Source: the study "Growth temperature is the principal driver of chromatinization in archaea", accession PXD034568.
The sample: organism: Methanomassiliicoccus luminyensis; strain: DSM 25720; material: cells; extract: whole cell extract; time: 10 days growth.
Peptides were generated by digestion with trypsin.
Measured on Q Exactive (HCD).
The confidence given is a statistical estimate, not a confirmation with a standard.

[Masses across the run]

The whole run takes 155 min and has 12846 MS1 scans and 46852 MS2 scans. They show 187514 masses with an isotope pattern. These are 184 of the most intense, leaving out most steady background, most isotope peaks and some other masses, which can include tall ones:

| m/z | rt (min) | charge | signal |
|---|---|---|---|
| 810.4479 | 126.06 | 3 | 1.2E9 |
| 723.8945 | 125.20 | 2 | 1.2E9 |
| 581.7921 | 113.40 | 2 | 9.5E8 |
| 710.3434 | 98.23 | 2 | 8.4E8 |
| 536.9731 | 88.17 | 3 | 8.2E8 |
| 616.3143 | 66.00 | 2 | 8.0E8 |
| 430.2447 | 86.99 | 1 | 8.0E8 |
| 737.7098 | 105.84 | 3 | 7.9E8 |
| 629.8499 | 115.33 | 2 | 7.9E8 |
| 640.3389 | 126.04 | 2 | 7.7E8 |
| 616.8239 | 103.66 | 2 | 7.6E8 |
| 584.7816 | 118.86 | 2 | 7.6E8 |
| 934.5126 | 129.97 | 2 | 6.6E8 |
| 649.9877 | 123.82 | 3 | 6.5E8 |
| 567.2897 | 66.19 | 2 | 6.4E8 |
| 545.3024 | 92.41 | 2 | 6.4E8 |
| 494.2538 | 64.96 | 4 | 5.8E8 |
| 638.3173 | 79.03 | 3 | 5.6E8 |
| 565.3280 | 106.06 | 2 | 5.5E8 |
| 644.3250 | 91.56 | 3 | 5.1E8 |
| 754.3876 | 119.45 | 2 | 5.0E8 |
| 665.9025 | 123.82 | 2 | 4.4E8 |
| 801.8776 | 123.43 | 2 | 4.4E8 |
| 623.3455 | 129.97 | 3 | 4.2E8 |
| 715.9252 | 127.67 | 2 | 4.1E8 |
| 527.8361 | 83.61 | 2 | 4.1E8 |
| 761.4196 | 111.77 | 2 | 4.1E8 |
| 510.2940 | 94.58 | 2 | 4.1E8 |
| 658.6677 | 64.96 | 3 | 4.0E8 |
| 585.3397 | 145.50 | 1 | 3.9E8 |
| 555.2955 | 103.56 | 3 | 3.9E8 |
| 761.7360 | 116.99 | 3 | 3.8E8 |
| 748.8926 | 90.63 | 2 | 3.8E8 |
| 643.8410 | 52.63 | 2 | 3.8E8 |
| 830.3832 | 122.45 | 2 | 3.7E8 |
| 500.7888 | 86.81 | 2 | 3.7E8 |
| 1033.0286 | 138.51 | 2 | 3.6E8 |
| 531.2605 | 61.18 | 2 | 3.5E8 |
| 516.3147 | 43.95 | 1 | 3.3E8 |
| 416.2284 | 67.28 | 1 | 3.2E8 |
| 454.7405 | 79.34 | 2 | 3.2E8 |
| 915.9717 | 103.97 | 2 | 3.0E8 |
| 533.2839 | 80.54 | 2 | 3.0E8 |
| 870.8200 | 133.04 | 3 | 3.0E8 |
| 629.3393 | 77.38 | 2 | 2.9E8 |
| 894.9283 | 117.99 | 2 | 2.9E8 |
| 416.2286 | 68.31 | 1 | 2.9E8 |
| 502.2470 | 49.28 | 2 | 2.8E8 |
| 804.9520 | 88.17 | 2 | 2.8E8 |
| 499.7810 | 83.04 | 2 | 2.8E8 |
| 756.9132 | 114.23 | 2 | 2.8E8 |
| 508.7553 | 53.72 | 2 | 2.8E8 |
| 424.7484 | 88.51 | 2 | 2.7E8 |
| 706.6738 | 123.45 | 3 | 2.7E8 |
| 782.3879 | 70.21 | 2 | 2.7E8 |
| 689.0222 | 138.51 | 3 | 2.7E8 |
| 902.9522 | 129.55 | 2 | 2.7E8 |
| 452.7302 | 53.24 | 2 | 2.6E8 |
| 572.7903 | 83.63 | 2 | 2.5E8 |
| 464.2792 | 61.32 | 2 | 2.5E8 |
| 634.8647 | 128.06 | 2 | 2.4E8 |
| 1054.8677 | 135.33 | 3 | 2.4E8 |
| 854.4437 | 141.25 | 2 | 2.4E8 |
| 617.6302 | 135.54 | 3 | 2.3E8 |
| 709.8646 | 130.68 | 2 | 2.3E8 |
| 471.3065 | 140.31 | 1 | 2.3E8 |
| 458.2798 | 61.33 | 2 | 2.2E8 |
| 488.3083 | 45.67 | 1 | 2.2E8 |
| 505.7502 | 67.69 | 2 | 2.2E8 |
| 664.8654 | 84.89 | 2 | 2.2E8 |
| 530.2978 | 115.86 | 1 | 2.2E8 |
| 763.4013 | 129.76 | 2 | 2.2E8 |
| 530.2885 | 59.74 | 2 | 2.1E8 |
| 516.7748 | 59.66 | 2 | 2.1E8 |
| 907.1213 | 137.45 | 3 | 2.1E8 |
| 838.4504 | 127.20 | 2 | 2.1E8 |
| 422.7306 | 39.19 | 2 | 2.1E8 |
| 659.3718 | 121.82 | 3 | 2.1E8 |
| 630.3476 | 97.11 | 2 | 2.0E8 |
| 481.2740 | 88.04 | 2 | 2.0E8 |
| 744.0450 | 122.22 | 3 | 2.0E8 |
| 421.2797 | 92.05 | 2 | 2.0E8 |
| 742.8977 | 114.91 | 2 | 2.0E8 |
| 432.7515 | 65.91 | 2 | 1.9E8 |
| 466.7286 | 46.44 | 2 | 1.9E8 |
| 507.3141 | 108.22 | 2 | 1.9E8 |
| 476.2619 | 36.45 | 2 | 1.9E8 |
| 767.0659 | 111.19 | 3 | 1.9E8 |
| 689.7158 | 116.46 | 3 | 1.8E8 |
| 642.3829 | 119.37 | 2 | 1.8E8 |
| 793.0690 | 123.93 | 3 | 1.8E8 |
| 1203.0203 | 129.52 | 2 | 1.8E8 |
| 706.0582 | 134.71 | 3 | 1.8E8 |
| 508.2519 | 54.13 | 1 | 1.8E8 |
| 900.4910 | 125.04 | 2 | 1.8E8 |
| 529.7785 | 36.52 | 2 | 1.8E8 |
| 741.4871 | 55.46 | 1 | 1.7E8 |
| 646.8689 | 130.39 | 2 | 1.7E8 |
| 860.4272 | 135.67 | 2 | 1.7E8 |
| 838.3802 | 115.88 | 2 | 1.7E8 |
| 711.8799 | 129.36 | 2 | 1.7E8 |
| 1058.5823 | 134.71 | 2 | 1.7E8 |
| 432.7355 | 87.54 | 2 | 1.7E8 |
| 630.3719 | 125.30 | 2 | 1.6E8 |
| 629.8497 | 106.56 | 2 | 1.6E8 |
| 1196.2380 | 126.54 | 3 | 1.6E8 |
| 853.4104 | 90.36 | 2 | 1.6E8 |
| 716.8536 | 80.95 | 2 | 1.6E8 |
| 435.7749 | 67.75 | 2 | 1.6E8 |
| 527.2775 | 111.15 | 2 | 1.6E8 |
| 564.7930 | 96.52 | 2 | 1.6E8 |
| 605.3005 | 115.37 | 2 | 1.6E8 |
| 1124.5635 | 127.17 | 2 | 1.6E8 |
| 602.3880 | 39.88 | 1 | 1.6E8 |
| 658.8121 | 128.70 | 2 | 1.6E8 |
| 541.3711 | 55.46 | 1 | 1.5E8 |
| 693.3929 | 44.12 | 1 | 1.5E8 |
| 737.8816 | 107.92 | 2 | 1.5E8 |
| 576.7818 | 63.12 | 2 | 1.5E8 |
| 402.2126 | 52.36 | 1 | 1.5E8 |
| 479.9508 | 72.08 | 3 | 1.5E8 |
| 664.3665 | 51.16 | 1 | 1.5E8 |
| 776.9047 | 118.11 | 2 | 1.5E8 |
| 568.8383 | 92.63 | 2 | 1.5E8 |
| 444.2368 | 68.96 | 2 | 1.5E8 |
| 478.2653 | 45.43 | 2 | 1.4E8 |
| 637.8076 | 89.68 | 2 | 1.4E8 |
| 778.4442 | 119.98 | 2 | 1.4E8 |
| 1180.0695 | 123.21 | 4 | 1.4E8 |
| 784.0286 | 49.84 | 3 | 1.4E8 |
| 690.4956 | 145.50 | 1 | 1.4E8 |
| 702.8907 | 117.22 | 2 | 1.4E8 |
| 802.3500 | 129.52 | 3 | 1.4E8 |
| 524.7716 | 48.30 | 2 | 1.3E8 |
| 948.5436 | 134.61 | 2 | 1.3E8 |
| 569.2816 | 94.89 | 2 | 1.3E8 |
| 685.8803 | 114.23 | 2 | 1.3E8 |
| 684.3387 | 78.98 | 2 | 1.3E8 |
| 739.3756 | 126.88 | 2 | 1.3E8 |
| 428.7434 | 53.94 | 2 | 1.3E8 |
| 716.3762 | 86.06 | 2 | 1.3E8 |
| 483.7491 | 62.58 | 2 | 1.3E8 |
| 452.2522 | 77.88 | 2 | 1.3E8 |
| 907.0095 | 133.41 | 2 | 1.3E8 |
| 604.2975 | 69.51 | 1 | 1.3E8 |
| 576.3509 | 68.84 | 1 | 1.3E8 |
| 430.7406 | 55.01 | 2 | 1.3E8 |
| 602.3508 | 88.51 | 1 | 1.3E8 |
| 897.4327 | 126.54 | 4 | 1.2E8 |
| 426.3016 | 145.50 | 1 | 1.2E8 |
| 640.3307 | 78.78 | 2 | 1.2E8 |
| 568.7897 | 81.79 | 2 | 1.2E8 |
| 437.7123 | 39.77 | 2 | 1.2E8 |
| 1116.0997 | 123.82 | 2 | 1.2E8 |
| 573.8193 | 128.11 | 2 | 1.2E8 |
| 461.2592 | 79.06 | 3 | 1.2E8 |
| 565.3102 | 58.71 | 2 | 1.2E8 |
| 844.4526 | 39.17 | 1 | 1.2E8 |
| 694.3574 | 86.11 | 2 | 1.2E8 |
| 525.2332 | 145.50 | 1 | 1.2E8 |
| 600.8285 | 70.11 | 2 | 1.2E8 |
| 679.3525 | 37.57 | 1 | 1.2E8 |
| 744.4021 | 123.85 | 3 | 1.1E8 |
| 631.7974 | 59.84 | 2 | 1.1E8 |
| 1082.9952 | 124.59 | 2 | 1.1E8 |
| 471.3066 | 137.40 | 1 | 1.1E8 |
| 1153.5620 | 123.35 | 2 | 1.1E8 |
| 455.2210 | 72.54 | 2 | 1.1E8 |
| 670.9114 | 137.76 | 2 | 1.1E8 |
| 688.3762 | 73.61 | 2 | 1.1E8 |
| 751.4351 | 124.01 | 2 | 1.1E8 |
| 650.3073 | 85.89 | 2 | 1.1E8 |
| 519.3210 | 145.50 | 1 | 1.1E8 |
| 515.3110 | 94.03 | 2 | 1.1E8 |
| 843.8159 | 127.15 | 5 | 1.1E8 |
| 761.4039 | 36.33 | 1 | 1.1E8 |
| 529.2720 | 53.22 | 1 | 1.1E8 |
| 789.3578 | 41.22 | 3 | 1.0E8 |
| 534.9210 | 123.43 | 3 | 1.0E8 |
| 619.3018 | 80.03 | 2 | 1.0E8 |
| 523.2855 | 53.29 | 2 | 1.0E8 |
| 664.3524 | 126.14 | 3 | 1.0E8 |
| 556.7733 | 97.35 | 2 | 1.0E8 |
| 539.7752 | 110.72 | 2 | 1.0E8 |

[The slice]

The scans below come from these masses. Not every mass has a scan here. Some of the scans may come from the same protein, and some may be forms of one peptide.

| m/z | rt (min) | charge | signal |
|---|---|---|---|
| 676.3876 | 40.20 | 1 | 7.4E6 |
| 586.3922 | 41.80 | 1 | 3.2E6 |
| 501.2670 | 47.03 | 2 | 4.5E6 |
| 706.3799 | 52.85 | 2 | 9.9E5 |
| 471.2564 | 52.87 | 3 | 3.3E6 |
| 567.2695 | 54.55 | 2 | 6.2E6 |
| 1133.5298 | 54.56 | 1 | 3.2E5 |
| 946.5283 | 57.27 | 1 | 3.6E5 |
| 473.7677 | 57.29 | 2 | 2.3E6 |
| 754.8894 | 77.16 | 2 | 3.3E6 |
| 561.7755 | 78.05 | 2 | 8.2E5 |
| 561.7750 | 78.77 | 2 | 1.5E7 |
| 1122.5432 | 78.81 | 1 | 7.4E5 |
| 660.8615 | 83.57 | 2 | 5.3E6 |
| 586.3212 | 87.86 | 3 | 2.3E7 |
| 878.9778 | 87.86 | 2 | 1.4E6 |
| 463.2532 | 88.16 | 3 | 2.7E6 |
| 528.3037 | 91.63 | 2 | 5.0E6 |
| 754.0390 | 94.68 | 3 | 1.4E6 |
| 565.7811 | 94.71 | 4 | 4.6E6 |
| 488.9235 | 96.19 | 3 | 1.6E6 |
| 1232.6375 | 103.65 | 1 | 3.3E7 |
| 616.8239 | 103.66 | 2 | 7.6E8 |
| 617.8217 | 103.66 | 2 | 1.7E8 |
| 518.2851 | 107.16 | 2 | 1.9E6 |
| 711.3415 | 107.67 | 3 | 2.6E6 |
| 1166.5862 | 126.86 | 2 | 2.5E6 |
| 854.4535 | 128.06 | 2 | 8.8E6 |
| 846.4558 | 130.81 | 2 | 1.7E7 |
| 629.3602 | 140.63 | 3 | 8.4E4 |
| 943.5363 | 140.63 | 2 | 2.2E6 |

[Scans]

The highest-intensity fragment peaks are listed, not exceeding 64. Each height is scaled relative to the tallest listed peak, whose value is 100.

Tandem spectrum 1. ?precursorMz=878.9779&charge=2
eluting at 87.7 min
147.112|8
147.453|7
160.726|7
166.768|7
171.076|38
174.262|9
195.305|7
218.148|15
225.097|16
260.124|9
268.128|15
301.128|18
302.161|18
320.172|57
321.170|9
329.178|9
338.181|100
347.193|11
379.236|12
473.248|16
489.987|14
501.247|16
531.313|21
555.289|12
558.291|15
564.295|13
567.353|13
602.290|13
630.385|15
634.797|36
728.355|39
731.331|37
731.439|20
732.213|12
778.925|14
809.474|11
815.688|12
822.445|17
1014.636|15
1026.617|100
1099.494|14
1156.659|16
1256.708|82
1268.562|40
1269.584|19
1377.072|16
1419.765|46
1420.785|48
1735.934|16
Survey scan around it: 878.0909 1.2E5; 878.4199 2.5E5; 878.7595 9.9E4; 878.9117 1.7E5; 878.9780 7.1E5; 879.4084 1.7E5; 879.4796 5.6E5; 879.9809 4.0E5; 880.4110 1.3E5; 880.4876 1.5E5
Top candidate: ISHYTEPVVTVALEAK
Match probability: 0.99
Fragment ions: y1 147.112 | y2 218.148 | SH internal 225.097 | HY internal 301.128 | b3-H2O 320.172 | y3-H2O 329.178 | b3 338.181 | y3 347.193 | a4 473.248 | b4 501.247 | y5 531.313 | b10-H2O^2 555.289 | b10^2 564.295 | PVVTVA internal 567.353 | b5 602.290 | y6 630.385 | b6 731.331 | y7 731.439 | y14^2 778.925 | y15^2 822.445 | y10 1026.617 | y12 1256.708 | y13 1419.765

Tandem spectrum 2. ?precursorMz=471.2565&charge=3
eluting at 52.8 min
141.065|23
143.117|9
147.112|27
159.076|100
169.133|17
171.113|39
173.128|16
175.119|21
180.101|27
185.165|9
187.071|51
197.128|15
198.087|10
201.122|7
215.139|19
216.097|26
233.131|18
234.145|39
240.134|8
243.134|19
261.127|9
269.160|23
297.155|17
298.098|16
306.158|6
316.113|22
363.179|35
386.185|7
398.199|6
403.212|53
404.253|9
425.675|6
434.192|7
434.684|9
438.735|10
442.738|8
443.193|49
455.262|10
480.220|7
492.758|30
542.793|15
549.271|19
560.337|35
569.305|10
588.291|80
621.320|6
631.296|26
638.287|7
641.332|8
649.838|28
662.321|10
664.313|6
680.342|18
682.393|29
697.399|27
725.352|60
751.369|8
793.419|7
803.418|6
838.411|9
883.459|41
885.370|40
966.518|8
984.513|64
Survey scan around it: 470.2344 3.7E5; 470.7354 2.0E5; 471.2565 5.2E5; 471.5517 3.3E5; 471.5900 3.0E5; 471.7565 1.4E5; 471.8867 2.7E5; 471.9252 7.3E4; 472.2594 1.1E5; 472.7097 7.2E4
Top candidate: LGGTVTGEHGVGISK
Match probability: 0.99
Fragment ions: a2 143.117 | y1 147.112 | b2 171.113 | GGT-H2O internal 198.087 | GGT internal 216.097 | y2 234.145 | y4 404.253 | y10^2 492.758 | y6 560.337 | y13^2 621.320 | y14-NH3^2 641.332 | y14^2 649.838 | y7 697.399 | y9 883.459 | y10 984.513

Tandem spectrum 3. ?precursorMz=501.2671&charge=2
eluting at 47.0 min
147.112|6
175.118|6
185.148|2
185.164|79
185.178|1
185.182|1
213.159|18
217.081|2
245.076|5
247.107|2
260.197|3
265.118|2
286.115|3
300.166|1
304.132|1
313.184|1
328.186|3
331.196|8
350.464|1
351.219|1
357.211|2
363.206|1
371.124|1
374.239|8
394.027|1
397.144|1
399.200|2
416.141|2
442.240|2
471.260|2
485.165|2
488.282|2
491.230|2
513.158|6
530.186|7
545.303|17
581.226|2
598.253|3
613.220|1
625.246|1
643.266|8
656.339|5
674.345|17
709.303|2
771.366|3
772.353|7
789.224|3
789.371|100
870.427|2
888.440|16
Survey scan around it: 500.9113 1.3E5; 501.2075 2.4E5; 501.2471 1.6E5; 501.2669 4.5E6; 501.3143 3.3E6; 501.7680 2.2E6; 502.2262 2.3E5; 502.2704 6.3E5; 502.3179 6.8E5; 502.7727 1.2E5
Top candidate: not identified

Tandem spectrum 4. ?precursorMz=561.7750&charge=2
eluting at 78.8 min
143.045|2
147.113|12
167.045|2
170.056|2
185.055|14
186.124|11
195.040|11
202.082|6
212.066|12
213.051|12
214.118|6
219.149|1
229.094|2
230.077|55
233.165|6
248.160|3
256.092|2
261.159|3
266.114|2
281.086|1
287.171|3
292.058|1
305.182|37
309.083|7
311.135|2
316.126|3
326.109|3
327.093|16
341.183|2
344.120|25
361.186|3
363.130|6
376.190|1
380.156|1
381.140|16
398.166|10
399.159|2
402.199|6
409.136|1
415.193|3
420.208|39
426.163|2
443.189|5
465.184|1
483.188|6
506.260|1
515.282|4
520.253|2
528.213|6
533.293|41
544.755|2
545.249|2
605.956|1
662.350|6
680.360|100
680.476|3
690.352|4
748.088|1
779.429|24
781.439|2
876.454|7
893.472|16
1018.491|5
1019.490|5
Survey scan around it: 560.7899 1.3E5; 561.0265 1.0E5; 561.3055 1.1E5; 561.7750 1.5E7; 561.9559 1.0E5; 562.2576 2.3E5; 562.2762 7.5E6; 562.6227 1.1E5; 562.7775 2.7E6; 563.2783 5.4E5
Top candidate: DNNVFIDGTK
Match probability: 0.99
Fragment ions: y1 147.113 | NV-CO internal 186.124 | a2 202.082 | b2-H2O 212.066 | b2-NH3 213.051 | NV internal 214.118 | NN internal 229.094 | b2 230.077 | FI-CO internal 233.165 | y2 248.160 | FI internal 261.159 | y3-H2O 287.171 | y3 305.182 | a3 316.126 | b3-H2O 326.109 | b3-NH3 327.093 | b3 344.120 | NVF internal 361.186 | y4-H2O 402.199 | a4 415.193 | y4 420.208 | b4-NH3 426.163 | b4 443.189 | y5-H2O 515.282 | y5 533.293 | y6-H2O 662.350 | y6 680.360 | y7 779.429 | y8 893.472

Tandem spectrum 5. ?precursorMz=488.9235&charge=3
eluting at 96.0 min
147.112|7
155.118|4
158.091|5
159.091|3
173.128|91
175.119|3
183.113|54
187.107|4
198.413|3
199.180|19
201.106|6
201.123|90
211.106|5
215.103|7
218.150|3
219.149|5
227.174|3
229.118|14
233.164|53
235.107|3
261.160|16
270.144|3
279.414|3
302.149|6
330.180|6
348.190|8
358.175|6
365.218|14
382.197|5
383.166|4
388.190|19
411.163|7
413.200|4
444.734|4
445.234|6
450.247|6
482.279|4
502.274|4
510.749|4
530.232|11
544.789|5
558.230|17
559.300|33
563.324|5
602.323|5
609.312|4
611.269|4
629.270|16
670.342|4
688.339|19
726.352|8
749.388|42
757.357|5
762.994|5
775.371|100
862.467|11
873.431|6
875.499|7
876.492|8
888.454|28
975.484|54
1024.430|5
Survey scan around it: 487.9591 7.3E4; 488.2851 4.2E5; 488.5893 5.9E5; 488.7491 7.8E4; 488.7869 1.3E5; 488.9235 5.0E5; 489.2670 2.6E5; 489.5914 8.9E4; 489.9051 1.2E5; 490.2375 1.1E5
Top candidate: no reliable match

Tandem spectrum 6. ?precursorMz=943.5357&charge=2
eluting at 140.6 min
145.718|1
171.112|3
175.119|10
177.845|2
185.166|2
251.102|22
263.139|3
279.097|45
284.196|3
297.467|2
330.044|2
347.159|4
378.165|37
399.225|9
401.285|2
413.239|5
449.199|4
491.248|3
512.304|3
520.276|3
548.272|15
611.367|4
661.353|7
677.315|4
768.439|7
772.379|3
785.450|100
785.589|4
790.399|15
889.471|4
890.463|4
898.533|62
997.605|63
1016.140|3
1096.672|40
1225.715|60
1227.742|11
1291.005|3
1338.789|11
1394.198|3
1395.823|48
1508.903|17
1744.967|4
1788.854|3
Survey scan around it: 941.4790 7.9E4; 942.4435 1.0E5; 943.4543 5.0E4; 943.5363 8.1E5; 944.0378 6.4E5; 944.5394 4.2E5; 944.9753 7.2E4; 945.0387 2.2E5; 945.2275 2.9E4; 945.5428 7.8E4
Top candidate: DYVLGLEVVLPSGE(me)IIR
Match probability: 0.85
Other contenders: anything else 0.15
Fragment ions: LG internal 171.112 | y1 175.119 | a2 251.102 | YV internal 263.139 | b2 279.097 | LGL internal 284.196 | b3 378.165 | GLEV internal 399.225 | y3 401.285 | LGLE internal 413.239 | b4 491.248 | a5 520.276 | b5 548.272 | b6 661.353 | b7-H2O 772.379 | y7 785.450 | b7 790.399 | b8 889.471 | y8 898.533 | y9 997.605 | y10 1096.672 | y11 1225.715 | y12 1338.789 | y13 1395.823 | y14 1508.903

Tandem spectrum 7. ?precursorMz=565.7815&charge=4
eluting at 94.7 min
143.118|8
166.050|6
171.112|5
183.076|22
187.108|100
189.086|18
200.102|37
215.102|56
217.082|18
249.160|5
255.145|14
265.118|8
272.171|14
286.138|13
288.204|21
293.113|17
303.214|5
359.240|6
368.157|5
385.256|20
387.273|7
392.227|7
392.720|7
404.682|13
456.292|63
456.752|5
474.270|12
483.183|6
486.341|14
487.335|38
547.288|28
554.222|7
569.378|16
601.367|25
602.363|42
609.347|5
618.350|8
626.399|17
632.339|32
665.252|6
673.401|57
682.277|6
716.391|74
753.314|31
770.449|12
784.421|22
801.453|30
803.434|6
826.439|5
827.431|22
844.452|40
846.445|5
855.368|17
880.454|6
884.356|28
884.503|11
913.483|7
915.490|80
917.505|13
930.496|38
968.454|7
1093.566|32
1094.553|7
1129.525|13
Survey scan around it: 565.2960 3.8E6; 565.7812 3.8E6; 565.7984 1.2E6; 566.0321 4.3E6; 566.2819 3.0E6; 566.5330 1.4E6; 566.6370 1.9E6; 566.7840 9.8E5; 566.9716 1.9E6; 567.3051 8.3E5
Top candidate: AQSEHDAMIALYEQADALRK
Match probability: 0.90
Fragment ions: b2-NH3 183.076 | b2 200.102 | y2 303.214 | y7-H2O^2 392.227 | y7-NH3^2 392.720 | y8-H2O^2 456.752 | y4 487.335 | y9^2 547.288 | y5 602.363 | y6 673.401 | y7-NH3 784.421 | y7 801.453 | y8-NH3 913.483 | y8 930.496 | y9 1093.566

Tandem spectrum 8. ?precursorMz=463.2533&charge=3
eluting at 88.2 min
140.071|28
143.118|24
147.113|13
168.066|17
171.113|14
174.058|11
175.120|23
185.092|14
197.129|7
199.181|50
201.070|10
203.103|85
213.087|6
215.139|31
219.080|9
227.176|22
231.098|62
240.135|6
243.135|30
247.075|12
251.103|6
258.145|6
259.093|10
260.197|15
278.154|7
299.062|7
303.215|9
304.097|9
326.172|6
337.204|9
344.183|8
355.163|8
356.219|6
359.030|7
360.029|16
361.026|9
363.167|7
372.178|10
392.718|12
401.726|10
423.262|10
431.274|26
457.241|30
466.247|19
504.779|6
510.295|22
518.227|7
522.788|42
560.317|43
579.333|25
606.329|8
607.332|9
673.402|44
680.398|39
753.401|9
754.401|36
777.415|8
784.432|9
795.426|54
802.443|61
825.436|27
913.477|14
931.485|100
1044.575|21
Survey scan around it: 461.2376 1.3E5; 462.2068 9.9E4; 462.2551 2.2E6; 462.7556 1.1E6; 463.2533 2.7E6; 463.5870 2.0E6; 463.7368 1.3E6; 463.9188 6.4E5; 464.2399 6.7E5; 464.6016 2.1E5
Top candidate: TELLEELEQKR
Match probability: 0.99
Fragment ions: y1 175.120 | LL-CO internal 199.181 | a2 203.103 | b2-H2O 213.087 | EL-CO internal 215.139 | LL internal 227.176 | b2 231.098 | EL internal 243.135 | EE internal 259.093 | y2 303.215 | b3-H2O 326.172 | y5^2 337.204 | b3 344.183 | ELL internal 356.219 | LEE internal 372.178 | y6-H2O^2 392.718 | y6^2 401.726 | y3 431.274 | y7^2 466.247 | y8^2 522.788 | y4 560.317 | y9^2 579.333 | y5 673.402 | y6-H2O 784.432 | y6 802.443 | y7-H2O 913.477 | y7 931.485 | y8 1044.575

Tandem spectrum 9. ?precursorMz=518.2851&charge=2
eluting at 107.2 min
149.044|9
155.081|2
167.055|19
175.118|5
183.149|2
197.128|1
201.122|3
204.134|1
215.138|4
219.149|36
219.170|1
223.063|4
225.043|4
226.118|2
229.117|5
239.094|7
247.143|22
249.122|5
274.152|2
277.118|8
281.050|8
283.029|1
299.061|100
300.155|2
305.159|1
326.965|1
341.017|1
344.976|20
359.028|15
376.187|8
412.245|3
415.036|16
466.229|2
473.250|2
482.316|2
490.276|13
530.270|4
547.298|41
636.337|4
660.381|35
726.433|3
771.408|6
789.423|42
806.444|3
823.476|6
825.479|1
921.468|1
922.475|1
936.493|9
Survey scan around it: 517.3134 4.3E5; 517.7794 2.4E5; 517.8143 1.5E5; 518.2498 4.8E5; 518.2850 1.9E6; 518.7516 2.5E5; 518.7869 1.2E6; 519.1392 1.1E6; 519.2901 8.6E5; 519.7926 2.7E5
Top candidate: VFEIGPAFR
Match probability: 0.99
Fragment ions: GP internal 155.081 | y1 175.118 | a2 219.149 | GPA internal 226.118 | b2 247.143 | FE-CO internal 249.122 | y5^2 274.152 | FE internal 277.118 | EIG internal 300.155 | y2-NH3 305.159 | b3 376.187 | y4-NH3 473.250 | y4 490.276 | y5-NH3 530.270 | y5 547.298 | y6 660.381 | y7-H2O 771.408 | y7 789.423 | y8 936.493

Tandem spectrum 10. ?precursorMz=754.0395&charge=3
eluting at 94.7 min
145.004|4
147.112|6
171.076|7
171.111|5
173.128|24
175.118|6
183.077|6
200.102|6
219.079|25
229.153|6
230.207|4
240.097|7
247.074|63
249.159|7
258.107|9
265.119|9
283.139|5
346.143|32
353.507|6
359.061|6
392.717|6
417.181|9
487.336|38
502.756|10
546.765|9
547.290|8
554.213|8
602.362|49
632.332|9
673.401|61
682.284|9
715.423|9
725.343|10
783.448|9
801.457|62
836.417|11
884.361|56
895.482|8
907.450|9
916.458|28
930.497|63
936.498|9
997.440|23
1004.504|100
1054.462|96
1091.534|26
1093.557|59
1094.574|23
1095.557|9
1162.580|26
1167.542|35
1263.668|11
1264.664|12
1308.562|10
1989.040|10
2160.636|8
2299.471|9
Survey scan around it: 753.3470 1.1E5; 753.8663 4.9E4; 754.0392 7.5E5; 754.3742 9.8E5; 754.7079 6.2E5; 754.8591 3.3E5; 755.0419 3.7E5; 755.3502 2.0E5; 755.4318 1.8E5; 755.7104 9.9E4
The same neutral mass as scan 7, at another charge and at about the same time. The peaks in common include that scan's b2, y4, y5, y6, y7, y8, y9 and y9^2.
Top candidate: AQSEHDAMIALYEQADALRK
Match probability: 0.90
Fragment ions: y1 147.112 | b2-NH3 183.077 | b2 200.102 | EQ-H2O internal 240.097 | EQ internal 258.107 | y7-NH3^2 392.717 | y4 487.336 | y9^2 547.290 | y5 602.362 | y6 673.401 | y7-H2O 783.448 | y7 801.457 | y8 930.497 | b10 1054.462 | y9 1093.557 | b11 1167.542

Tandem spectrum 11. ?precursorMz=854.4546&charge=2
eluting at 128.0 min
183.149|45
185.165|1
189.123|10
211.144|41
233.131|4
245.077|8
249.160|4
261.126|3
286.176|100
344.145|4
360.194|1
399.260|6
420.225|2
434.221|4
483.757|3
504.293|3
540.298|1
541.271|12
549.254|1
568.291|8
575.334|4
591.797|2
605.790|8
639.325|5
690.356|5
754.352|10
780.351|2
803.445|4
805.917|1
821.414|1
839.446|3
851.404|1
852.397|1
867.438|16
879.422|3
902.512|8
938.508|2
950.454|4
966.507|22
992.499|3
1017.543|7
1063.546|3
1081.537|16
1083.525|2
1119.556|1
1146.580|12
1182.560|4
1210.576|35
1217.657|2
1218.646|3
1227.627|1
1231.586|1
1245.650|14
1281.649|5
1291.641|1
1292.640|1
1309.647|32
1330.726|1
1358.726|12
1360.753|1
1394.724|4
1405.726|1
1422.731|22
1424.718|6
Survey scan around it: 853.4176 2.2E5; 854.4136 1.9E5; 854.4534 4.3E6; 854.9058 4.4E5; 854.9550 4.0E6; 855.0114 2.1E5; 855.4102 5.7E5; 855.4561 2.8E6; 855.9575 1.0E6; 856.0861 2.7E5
Top candidate: M(ox)IVAHADLVDEVIPLG
Match probability: 0.99
Fragment ions: IP-CO internal 183.149 | y2 189.123 | IP internal 211.144 | a2 233.131 | DE internal 245.077 | b2 261.126 | y3 286.176 | VDE internal 344.145 | b3 360.194 | y4 399.260 | b8^2 434.221 | b9^2 483.757 | b5-CH4SO 504.293 | a5 540.298 | b10^2 541.271 | b5 568.291 | b6-CH4SO 575.334 | b11^2 605.790 | b6 639.325 | b7-CH4SO 690.356 | b7 754.352 | b8-CH4SO 803.445 | a8 839.446 | b8 867.438 | b9-CH4SO 902.512 | a9 938.508 | b9 966.507 | b10 1081.537 | b11-CH4SO 1146.580 | b11 1210.576 | b12-CH4SO 1245.650 | a12 1281.649 | b12-H2O 1291.641 | b12-H2O+i 1292.640 | b12 1309.647 | b13-CH4SO 1358.726 | b13 1422.731

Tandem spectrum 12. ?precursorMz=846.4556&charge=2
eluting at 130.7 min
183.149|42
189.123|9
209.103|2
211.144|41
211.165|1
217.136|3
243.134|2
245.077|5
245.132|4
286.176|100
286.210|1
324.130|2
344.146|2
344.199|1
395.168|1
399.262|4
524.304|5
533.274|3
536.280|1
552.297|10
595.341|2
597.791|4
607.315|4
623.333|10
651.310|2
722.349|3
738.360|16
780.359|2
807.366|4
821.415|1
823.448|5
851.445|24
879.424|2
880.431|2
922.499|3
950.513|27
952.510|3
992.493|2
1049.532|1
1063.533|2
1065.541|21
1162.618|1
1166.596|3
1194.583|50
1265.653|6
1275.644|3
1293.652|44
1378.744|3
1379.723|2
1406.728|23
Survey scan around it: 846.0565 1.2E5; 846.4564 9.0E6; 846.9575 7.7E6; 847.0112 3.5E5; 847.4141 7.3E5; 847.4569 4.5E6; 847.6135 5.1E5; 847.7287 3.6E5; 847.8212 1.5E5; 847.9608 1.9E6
Compared with scan 11, this peptide measures about 16.00 Da lighter. Shared peaks include scan 11's y2, y3 and y4. Moved by the same mass: scan 11's b2 to 245.132, b3 to 344.199, b5 to 552.297, b6 to 623.333, b7 to 738.360.
Top candidate: MIVAHADLVDEVIPLG
Match probability: 0.99
Fragment ions: IP-CO internal 183.149 | y2 189.123 | AH internal 209.103 | IP internal 211.144 | a2 217.136 | DE internal 245.077 | b2 245.132 | y3 286.176 | HAD internal 324.130 | VDE internal 344.146 | b3 344.199 | AHAD internal 395.168 | y4 399.262 | a5 524.304 | b10^2 533.274 | b5 552.297 | a6 595.341 | b11^2 597.791 | b6 623.333 | b7 738.360 | a8 823.448 | b8 851.445 | b9 950.513 | b10 1065.541 | a11 1166.596 | b11 1194.583 | a12 1265.653 | b12-H2O 1275.644 | b12 1293.652 | a13 1378.744 | b13 1406.728

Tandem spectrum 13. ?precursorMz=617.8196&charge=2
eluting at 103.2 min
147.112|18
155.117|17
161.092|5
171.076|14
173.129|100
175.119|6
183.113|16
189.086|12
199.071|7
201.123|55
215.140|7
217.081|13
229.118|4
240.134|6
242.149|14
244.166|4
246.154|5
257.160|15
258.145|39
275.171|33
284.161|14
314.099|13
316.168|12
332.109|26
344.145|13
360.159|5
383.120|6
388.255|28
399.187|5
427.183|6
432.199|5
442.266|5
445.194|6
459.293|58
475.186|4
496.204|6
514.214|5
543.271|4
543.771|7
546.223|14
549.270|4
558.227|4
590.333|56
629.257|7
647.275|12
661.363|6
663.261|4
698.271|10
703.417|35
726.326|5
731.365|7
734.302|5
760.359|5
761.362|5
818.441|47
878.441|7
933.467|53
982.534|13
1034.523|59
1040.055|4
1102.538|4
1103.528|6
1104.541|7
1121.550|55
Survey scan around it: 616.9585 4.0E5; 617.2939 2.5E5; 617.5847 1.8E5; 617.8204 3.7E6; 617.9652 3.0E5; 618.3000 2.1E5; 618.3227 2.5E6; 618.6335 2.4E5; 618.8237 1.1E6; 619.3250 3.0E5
Top candidate: LSTDDLMALQK
Match probability: 0.99
Fragment ions: y1 147.112 | ST-CO internal 161.092 | ST-H2O internal 171.076 | a2 173.129 | b2-H2O 183.113 | ST internal 189.086 | TD-H2O internal 199.071 | b2 201.123 | TD internal 217.081 | DL internal 229.118 | LQ internal 242.149 | y2-H2O 257.160 | y2-NH3 258.145 | y2 275.171 | b3-H2O 284.161 | TDD-H2O internal 314.099 | LMA internal 316.168 | TDD internal 332.109 | DDL internal 344.145 | DLM internal 360.159 | y3 388.255 | b4-H2O 399.187 | y4-NH3 442.266 | TDDL internal 445.194 | y4 459.293 | DDLM internal 475.186 | b5-H2O 514.214 | y5 590.333 | y6 703.417 | y7 818.441 | y8 933.467 | y9 1034.523 | y10 1121.550

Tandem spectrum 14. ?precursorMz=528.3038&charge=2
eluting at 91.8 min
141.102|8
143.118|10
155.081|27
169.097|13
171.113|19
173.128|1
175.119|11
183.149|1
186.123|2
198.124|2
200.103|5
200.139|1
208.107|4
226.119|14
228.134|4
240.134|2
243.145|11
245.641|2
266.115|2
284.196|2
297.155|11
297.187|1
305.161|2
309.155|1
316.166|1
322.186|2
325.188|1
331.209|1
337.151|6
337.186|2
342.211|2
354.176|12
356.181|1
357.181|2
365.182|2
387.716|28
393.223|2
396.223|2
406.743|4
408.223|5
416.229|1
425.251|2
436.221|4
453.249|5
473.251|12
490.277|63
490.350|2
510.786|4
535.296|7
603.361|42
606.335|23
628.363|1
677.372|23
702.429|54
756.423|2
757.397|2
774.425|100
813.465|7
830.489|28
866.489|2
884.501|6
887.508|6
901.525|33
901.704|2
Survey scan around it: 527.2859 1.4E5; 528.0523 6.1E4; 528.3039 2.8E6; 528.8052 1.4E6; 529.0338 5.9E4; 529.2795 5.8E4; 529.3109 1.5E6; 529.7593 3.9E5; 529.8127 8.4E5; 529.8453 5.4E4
Top candidate: GPAQVIPAFR
Match probability: 0.99
Fragment ions: PA-CO internal 141.102 | b2 155.081 | PA internal 169.097 | y1 175.119 | a3 198.124 | AQ internal 200.103 | QV-CO internal 200.139 | b3-H2O 208.107 | b3 226.119 | QV internal 228.134 | PAQ internal 297.155 | y2-NH3 305.161 | PAF internal 316.166 | y2 322.186 | b4-NH3 337.151 | b4 354.176 | y3 393.223 | PAQV internal 396.223 | a5 425.251 | b5-NH3 436.221 | b5 453.249 | y4-NH3 473.251 | y4 490.277 | y5 603.361 | y6 702.429 | y7-NH3 813.465 | y7 830.489 | y8-NH3 884.501 | y8 901.525

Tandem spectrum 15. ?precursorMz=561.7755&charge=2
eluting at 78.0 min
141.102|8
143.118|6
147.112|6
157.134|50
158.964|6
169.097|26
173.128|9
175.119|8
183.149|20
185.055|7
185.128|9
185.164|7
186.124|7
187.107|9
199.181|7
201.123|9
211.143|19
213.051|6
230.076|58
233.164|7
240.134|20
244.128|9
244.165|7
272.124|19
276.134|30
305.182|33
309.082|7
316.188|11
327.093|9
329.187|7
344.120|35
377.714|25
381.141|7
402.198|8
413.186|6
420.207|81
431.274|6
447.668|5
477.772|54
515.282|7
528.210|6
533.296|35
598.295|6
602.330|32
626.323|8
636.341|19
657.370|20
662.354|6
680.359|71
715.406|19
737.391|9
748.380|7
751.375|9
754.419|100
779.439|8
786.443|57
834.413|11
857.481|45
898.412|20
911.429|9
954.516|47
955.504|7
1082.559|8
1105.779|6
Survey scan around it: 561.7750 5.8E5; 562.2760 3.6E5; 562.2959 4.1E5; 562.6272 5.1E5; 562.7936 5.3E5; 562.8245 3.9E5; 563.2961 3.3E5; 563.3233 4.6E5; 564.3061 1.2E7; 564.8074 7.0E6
Same precursor as scan 4. Recurring here: scan 4's b2, b3, y1, y3, y4, y5, y6 and y7.
Top candidate: DNNVFIDGTK
Match probability: 0.99
Fragment ions: y1 147.112 | b2-NH3 213.051 | b2 230.076 | y3 305.182 | b3-NH3 327.093 | b3 344.120 | y4-H2O 402.198 | y4 420.207 | y5-H2O 515.282 | y5 533.296 | y6-H2O 662.354 | y6 680.359 | y7 779.439

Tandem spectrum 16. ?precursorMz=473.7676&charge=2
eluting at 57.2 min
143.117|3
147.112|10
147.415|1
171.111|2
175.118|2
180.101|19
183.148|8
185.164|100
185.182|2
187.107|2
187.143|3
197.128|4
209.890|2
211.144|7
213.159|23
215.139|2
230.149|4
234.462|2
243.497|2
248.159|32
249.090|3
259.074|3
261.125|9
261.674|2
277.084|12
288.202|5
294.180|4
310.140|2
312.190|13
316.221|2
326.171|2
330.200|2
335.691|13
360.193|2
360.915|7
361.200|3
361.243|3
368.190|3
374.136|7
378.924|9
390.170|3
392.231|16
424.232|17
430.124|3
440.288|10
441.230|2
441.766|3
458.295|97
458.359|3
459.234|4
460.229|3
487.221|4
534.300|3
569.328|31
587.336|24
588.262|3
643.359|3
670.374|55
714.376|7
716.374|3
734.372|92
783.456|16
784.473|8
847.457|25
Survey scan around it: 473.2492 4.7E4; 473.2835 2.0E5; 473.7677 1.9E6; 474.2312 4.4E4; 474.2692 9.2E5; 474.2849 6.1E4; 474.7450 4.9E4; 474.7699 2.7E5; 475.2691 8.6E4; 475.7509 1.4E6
Top candidate: VLM(ox)EPLTK
Match probability: 0.98
Fragment ions: y1 147.112 | PL-CO internal 183.148 | a2 185.164 | LT-CO internal 187.143 | LT-H2O internal 197.128 | PL internal 211.144 | b2 213.159 | LT internal 215.139 | y2-H2O 230.149 | y2 248.159 | M(ox)E-CO internal 249.090 | M(ox)E-H2O internal 259.074 | LM(ox) internal 261.125 | M(ox)E internal 277.084 | PLT-H2O internal 294.180 | PLT internal 312.190 | b3 360.193 | y3 361.243 | M(ox)EP internal 374.136 | LM(ox)E internal 390.170 | y7-CH4SO^2 392.231 | y7^2 424.232 | y4-H2O 440.288 | EPLT internal 441.230 | p-CH4SO^2 441.766 | y4 458.295 | LM(ox)EP internal 487.221 | y5-H2O 569.328 | y5 587.336 | y6-CH4SO 670.374 | y6 734.372 | y7-CH4SO 783.456 | y7 847.457

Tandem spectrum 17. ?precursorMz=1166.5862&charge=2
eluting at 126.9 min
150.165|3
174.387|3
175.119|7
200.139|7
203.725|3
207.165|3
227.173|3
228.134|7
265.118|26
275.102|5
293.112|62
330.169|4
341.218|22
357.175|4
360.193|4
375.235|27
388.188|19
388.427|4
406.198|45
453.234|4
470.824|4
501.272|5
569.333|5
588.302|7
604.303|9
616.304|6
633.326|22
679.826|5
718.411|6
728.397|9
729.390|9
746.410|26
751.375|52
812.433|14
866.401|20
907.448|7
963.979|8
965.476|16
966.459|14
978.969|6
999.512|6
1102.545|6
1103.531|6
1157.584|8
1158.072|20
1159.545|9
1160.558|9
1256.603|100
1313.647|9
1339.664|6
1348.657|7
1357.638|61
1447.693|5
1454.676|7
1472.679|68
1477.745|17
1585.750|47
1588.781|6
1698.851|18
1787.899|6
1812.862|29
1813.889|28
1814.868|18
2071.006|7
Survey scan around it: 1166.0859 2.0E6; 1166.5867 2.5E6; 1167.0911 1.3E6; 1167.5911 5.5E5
Top candidate: EYLINLIDTPGHVDFGGDVTR picked at isotope +1
Match probability: 0.99
Fragment ions: y1 175.119 | IN-CO internal 200.139 | IN internal 228.134 | a2 265.118 | b2-H2O 275.102 | b2 293.112 | IDT internal 330.169 | LIN internal 341.218 | y3 375.235 | b3-H2O 388.188 | b3 406.198 | b4-H2O 501.272 | y6 604.303 | b5-NH3 616.304 | b5 633.326 | a6 718.411 | b6-H2O 728.397 | b6-NH3 729.390 | b6 746.410 | y7 751.375 | y8 866.401 | y9 965.476 | b18^2 978.969 | y10 1102.545 | p-NH3^2 1157.584 | y11 1159.545 | y12 1256.603 | y13-H2O 1339.664 | y13 1357.638 | y14-H2O 1454.676 | y14 1472.679 | y15 1585.750 | y16 1698.851 | y17 1812.862

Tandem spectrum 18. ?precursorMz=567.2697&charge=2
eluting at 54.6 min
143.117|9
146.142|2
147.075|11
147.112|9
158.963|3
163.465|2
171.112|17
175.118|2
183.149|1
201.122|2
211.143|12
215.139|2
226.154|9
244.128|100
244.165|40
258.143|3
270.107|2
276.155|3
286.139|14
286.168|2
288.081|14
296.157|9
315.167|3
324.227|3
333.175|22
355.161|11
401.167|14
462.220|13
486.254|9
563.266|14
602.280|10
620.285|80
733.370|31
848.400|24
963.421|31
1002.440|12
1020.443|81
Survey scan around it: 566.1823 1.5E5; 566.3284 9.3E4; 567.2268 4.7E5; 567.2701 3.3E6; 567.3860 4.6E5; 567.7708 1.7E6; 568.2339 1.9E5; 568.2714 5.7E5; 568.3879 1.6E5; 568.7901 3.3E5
Top candidate: LGDDLGTEGEK
Match probability: 0.99
Fragment ions: a2 143.117 | y1 147.112 | b2 171.112 | a3 258.143 | y2 276.155 | b3 286.139 | GDD internal 288.081 | y3-H2O 315.167 | y3 333.175 | b4 401.167 | y4 462.220 | y5 563.266 | y6-H2O 602.280 | y6 620.285 | y7 733.370 | y8 848.400 | y9 963.421 | y10-H2O 1002.440 | y10 1020.443

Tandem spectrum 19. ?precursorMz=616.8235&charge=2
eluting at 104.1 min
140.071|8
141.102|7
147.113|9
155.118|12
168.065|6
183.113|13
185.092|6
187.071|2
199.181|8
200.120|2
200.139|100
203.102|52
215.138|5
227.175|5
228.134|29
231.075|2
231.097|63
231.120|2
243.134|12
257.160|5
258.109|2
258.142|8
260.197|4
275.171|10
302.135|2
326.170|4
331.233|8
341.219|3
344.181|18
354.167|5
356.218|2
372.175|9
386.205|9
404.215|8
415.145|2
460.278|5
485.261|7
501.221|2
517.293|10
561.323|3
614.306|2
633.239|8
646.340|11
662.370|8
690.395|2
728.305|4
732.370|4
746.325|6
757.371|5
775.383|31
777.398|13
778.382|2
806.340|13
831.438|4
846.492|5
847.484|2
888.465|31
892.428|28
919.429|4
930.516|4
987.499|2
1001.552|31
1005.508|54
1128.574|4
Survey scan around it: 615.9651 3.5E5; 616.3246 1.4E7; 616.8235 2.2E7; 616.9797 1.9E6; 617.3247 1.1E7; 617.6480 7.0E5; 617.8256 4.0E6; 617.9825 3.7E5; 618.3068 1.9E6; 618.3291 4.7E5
Top candidate: TELLEELEQK picked at isotope +1
Match probability: 0.99
Fragment ions: y1 147.113 | LL-CO internal 199.181 | a2 203.102 | EL-CO internal 215.138 | LL internal 227.175 | b2 231.097 | EL internal 243.134 | y2-H2O 257.160 | EQ internal 258.109 | y2-NH3 258.142 | y2 275.171 | b3-H2O 326.170 | b3 344.181 | LEE-H2O internal 354.167 | ELL internal 356.218 | LEE internal 372.175 | y3-H2O 386.205 | y3 404.215 | ELLE internal 485.261 | EELE internal 501.221 | y4 517.293 | y5 646.340 | y6-H2O 757.371 | y6 775.383 | y7 888.465 | y8 1001.552

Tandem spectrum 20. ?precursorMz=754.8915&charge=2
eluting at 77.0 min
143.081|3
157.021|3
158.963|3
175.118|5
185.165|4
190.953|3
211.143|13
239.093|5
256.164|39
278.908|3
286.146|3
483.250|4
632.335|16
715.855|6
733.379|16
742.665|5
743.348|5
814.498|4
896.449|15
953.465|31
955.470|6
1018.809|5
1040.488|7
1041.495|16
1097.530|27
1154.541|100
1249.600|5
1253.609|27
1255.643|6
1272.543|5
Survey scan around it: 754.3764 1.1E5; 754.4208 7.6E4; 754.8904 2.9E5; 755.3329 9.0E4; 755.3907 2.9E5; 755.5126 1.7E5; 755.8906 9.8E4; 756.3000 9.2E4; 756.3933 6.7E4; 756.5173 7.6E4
Top candidate: AAIVGGSGYTGSELAR
Match probability: 0.99
Fragment ions: b2 143.081 | y1 175.118 | b3 256.164 | y6 632.335 | y7 733.379 | y8 896.449 | y9 953.465 | y10 1040.488 | y11 1097.530 | y12 1154.541 | y13 1253.609

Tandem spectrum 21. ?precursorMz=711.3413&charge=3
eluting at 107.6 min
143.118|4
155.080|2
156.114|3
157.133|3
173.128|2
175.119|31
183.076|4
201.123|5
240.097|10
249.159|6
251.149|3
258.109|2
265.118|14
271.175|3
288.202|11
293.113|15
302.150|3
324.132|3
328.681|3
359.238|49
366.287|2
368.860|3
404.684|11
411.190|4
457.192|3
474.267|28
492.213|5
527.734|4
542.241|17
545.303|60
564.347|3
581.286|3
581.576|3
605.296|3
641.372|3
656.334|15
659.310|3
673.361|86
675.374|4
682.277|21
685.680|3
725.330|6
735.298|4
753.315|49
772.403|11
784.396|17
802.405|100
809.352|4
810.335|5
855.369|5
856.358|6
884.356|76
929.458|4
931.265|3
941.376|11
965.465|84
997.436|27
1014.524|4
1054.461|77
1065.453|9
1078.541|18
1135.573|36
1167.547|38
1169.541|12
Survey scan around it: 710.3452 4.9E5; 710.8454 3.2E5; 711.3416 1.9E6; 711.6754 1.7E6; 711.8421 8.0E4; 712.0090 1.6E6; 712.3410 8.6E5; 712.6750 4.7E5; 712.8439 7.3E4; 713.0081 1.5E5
Compared with scan 10, the neutral mass is about 128.09 Da lighter. Shared peaks include scan 10's b10 and b11. Moved by the same mass: scan 10's y4 to 359.238 (y3 here), y5 to 474.267 (y4 here), y6 to 545.303 (y5 here), y7 to 673.361 (y6 here), y8 to 802.405 (y7 here).
Top candidate: AQSEHDAMIALYEQADALR
Match probability: 0.99
Fragment ions: y1 175.119 | b2-NH3 183.076 | EQ-H2O internal 240.097 | EQ internal 258.109 | YE-CO internal 265.118 | y2-NH3 271.175 | y2 288.202 | YE internal 293.113 | HDA internal 324.132 | y3 359.238 | y4 474.267 | b9^2 492.213 | b10^2 527.734 | y5 545.303 | y6-NH3 656.334 | y6 673.361 | y7-H2O 784.396 | y7 802.405 | y8 965.465 | b10 1054.461 | y9 1078.541 | b11 1167.547

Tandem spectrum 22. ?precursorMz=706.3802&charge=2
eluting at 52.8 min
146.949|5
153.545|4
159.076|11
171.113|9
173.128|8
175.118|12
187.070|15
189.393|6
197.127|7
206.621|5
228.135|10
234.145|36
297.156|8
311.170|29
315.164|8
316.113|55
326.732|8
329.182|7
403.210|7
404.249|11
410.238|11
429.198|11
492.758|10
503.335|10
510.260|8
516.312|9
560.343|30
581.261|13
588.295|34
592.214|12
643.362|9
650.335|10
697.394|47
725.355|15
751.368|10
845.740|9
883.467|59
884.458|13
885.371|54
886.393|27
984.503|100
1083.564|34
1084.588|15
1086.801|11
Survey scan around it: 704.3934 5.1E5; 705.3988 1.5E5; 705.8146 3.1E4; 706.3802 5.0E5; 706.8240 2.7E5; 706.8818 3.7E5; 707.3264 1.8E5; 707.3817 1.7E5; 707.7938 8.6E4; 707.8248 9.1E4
Same neutral mass as scan 2, at another charge and at about the same time. Recurring here: that scan's b2, y2, y4, y6, y7, y9, y10 and y10^2.
Top candidate: LGGTVTGEHGVGISK
Match probability: 0.99
Fragment ions: GT internal 159.076 | b2 171.113 | GE internal 187.070 | b3 228.135 | y2 234.145 | b4-H2O 311.170 | GGTV internal 315.164 | b4 329.182 | y4 404.249 | b5-H2O 410.238 | y10^2 492.758 | y6 560.343 | y7 697.394 | y9 883.467 | y10 984.503 | y11 1083.564

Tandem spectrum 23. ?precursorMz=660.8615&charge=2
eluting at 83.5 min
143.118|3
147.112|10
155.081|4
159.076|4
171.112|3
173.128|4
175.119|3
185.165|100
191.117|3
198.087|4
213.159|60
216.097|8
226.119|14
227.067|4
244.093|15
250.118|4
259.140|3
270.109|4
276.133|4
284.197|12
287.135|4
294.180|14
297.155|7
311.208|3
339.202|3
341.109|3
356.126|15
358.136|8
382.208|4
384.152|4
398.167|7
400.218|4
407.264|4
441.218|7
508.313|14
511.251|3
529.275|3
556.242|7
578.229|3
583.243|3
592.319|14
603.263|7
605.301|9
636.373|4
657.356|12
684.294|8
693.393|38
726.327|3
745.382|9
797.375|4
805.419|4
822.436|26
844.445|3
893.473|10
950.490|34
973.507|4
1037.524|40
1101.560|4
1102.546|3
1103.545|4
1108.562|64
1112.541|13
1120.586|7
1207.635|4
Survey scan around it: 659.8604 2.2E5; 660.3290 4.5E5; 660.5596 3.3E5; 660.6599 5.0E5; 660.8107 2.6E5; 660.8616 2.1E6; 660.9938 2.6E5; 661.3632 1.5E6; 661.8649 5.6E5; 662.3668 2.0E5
Top candidate: IVASGAEGGATLFK
Match probability: 0.99
Fragment ions: VA-CO internal 143.118 | y1 147.112 | AS internal 159.076 | VA internal 171.112 | a2 185.165 | ASG-H2O internal 198.087 | b2 213.159 | ASG internal 216.097 | EGG internal 244.093 | b3 284.197 | ASGA internal 287.135 | y2 294.180 | y3 407.264 | y4 508.313 | y6 636.373 | y7 693.393 | y8 822.436 | y9 893.473 | y10 950.490 | y11 1037.524 | y12 1108.562 | y13 1207.635

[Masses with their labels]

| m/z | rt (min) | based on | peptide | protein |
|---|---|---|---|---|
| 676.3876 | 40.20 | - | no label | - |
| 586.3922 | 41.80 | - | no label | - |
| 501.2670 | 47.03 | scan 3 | no label | - |
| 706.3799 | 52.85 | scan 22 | LGGTVTGEHGVGISK | (S)-2-hydroxy-acid dehydrogenase (R9T5B1) |
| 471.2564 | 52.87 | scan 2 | LGGTVTGEHGVGISK | (S)-2-hydroxy-acid dehydrogenase (R9T5B1) |
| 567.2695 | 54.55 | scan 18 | LGDDLGTEGEK | aspC |
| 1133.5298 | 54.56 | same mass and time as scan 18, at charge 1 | LGDDLGTEGEK | aspC |
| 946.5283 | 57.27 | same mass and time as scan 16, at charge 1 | VLM(ox)EPLTK | fusA |
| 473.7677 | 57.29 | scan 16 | VLM(ox)EPLTK | fusA |
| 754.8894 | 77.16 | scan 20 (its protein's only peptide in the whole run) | AAIVGGSGYTGSELAR | argC (rests on one peptide) |
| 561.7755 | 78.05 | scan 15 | DNNVFIDGTK | fusA |
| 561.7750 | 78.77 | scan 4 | DNNVFIDGTK | fusA |
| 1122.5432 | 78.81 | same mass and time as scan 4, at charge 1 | DNNVFIDGTK | fusA |
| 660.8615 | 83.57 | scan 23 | IVASGAEGGATLFK | aspC |
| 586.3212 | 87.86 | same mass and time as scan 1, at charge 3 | ISHYTEPVVTVALEAK | fusA |
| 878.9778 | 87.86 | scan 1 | ISHYTEPVVTVALEAK | fusA |
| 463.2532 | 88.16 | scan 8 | TELLEELEQKR | Putative phosphoserine phosphatase (R9T618) |
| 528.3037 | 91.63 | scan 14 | GPAQVIPAFR | fusA |
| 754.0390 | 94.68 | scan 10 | AQSEHDAMIALYEQADALRK | Putative phosphoserine phosphatase (R9T618) |
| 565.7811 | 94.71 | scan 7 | AQSEHDAMIALYEQADALRK | Putative phosphoserine phosphatase (R9T618) |
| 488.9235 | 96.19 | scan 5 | no label | - |
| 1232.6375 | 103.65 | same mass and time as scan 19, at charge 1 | TELLEELEQK picked at isotope +1 | Putative phosphoserine phosphatase (R9T618) |
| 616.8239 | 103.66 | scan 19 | TELLEELEQK picked at isotope +1 | Putative phosphoserine phosphatase (R9T618) |
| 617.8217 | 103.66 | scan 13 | LSTDDLMALQK | Putative phosphoserine phosphatase (R9T618) |
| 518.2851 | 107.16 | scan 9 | VFEIGPAFR | aspC |
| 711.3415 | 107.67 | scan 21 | AQSEHDAMIALYEQADALR | Putative phosphoserine phosphatase (R9T618) |
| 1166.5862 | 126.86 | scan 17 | EYLINLIDTPGHVDFGGDVTR picked at isotope +1 | fusA |
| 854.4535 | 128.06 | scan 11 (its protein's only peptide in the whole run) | M(ox)IVAHADLVDEVIPLG | rpo10 (rests on one peptide) |
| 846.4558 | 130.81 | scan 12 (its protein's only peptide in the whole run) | MIVAHADLVDEVIPLG | rpo10 (rests on one peptide) |
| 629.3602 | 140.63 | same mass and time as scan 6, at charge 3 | DYVLGLEVVLPSGE(me)IIR | (S)-2-hydroxy-acid dehydrogenase (R9T5B1) |
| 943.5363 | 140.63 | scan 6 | DYVLGLEVVLPSGE(me)IIR | (S)-2-hydroxy-acid dehydrogenase (R9T5B1) |

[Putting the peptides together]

- Scans 1, 4, 14, 15, 16 and 17: 5 peptides of Elongation factor 2 (fusA, R9T763, Methanomassiliicoccus intestinalis). These scans cover residues 87-107, 384-399, 542-551, 601-610 and 623-630 of its 732 residues.
- Scans 2, 6 and 22: 2 peptides of (S)-2-hydroxy-acid dehydrogenase (MMINT_03090, R9T5B1, Methanomassiliicoccus intestinalis). These scans cover residues 160-176 and 410-424 of its 476 residues.
- Scans 7, 8, 10, 13, 19 and 21: 5 peptides of Putative phosphoserine phosphatase (MMINT_10960, R9T618, Methanomassiliicoccus intestinalis). These scans cover residues 2-12, 184-203 and 276-286 of its 290 residues.
- Scans 9, 18 and 23: 3 peptides of Aspartate--tRNA(Asp) ligase (aspC, R9T6A7, Methanomassiliicoccus intestinalis). These scans cover residues 167-180, 209-217 and 304-314 of its 439 residues.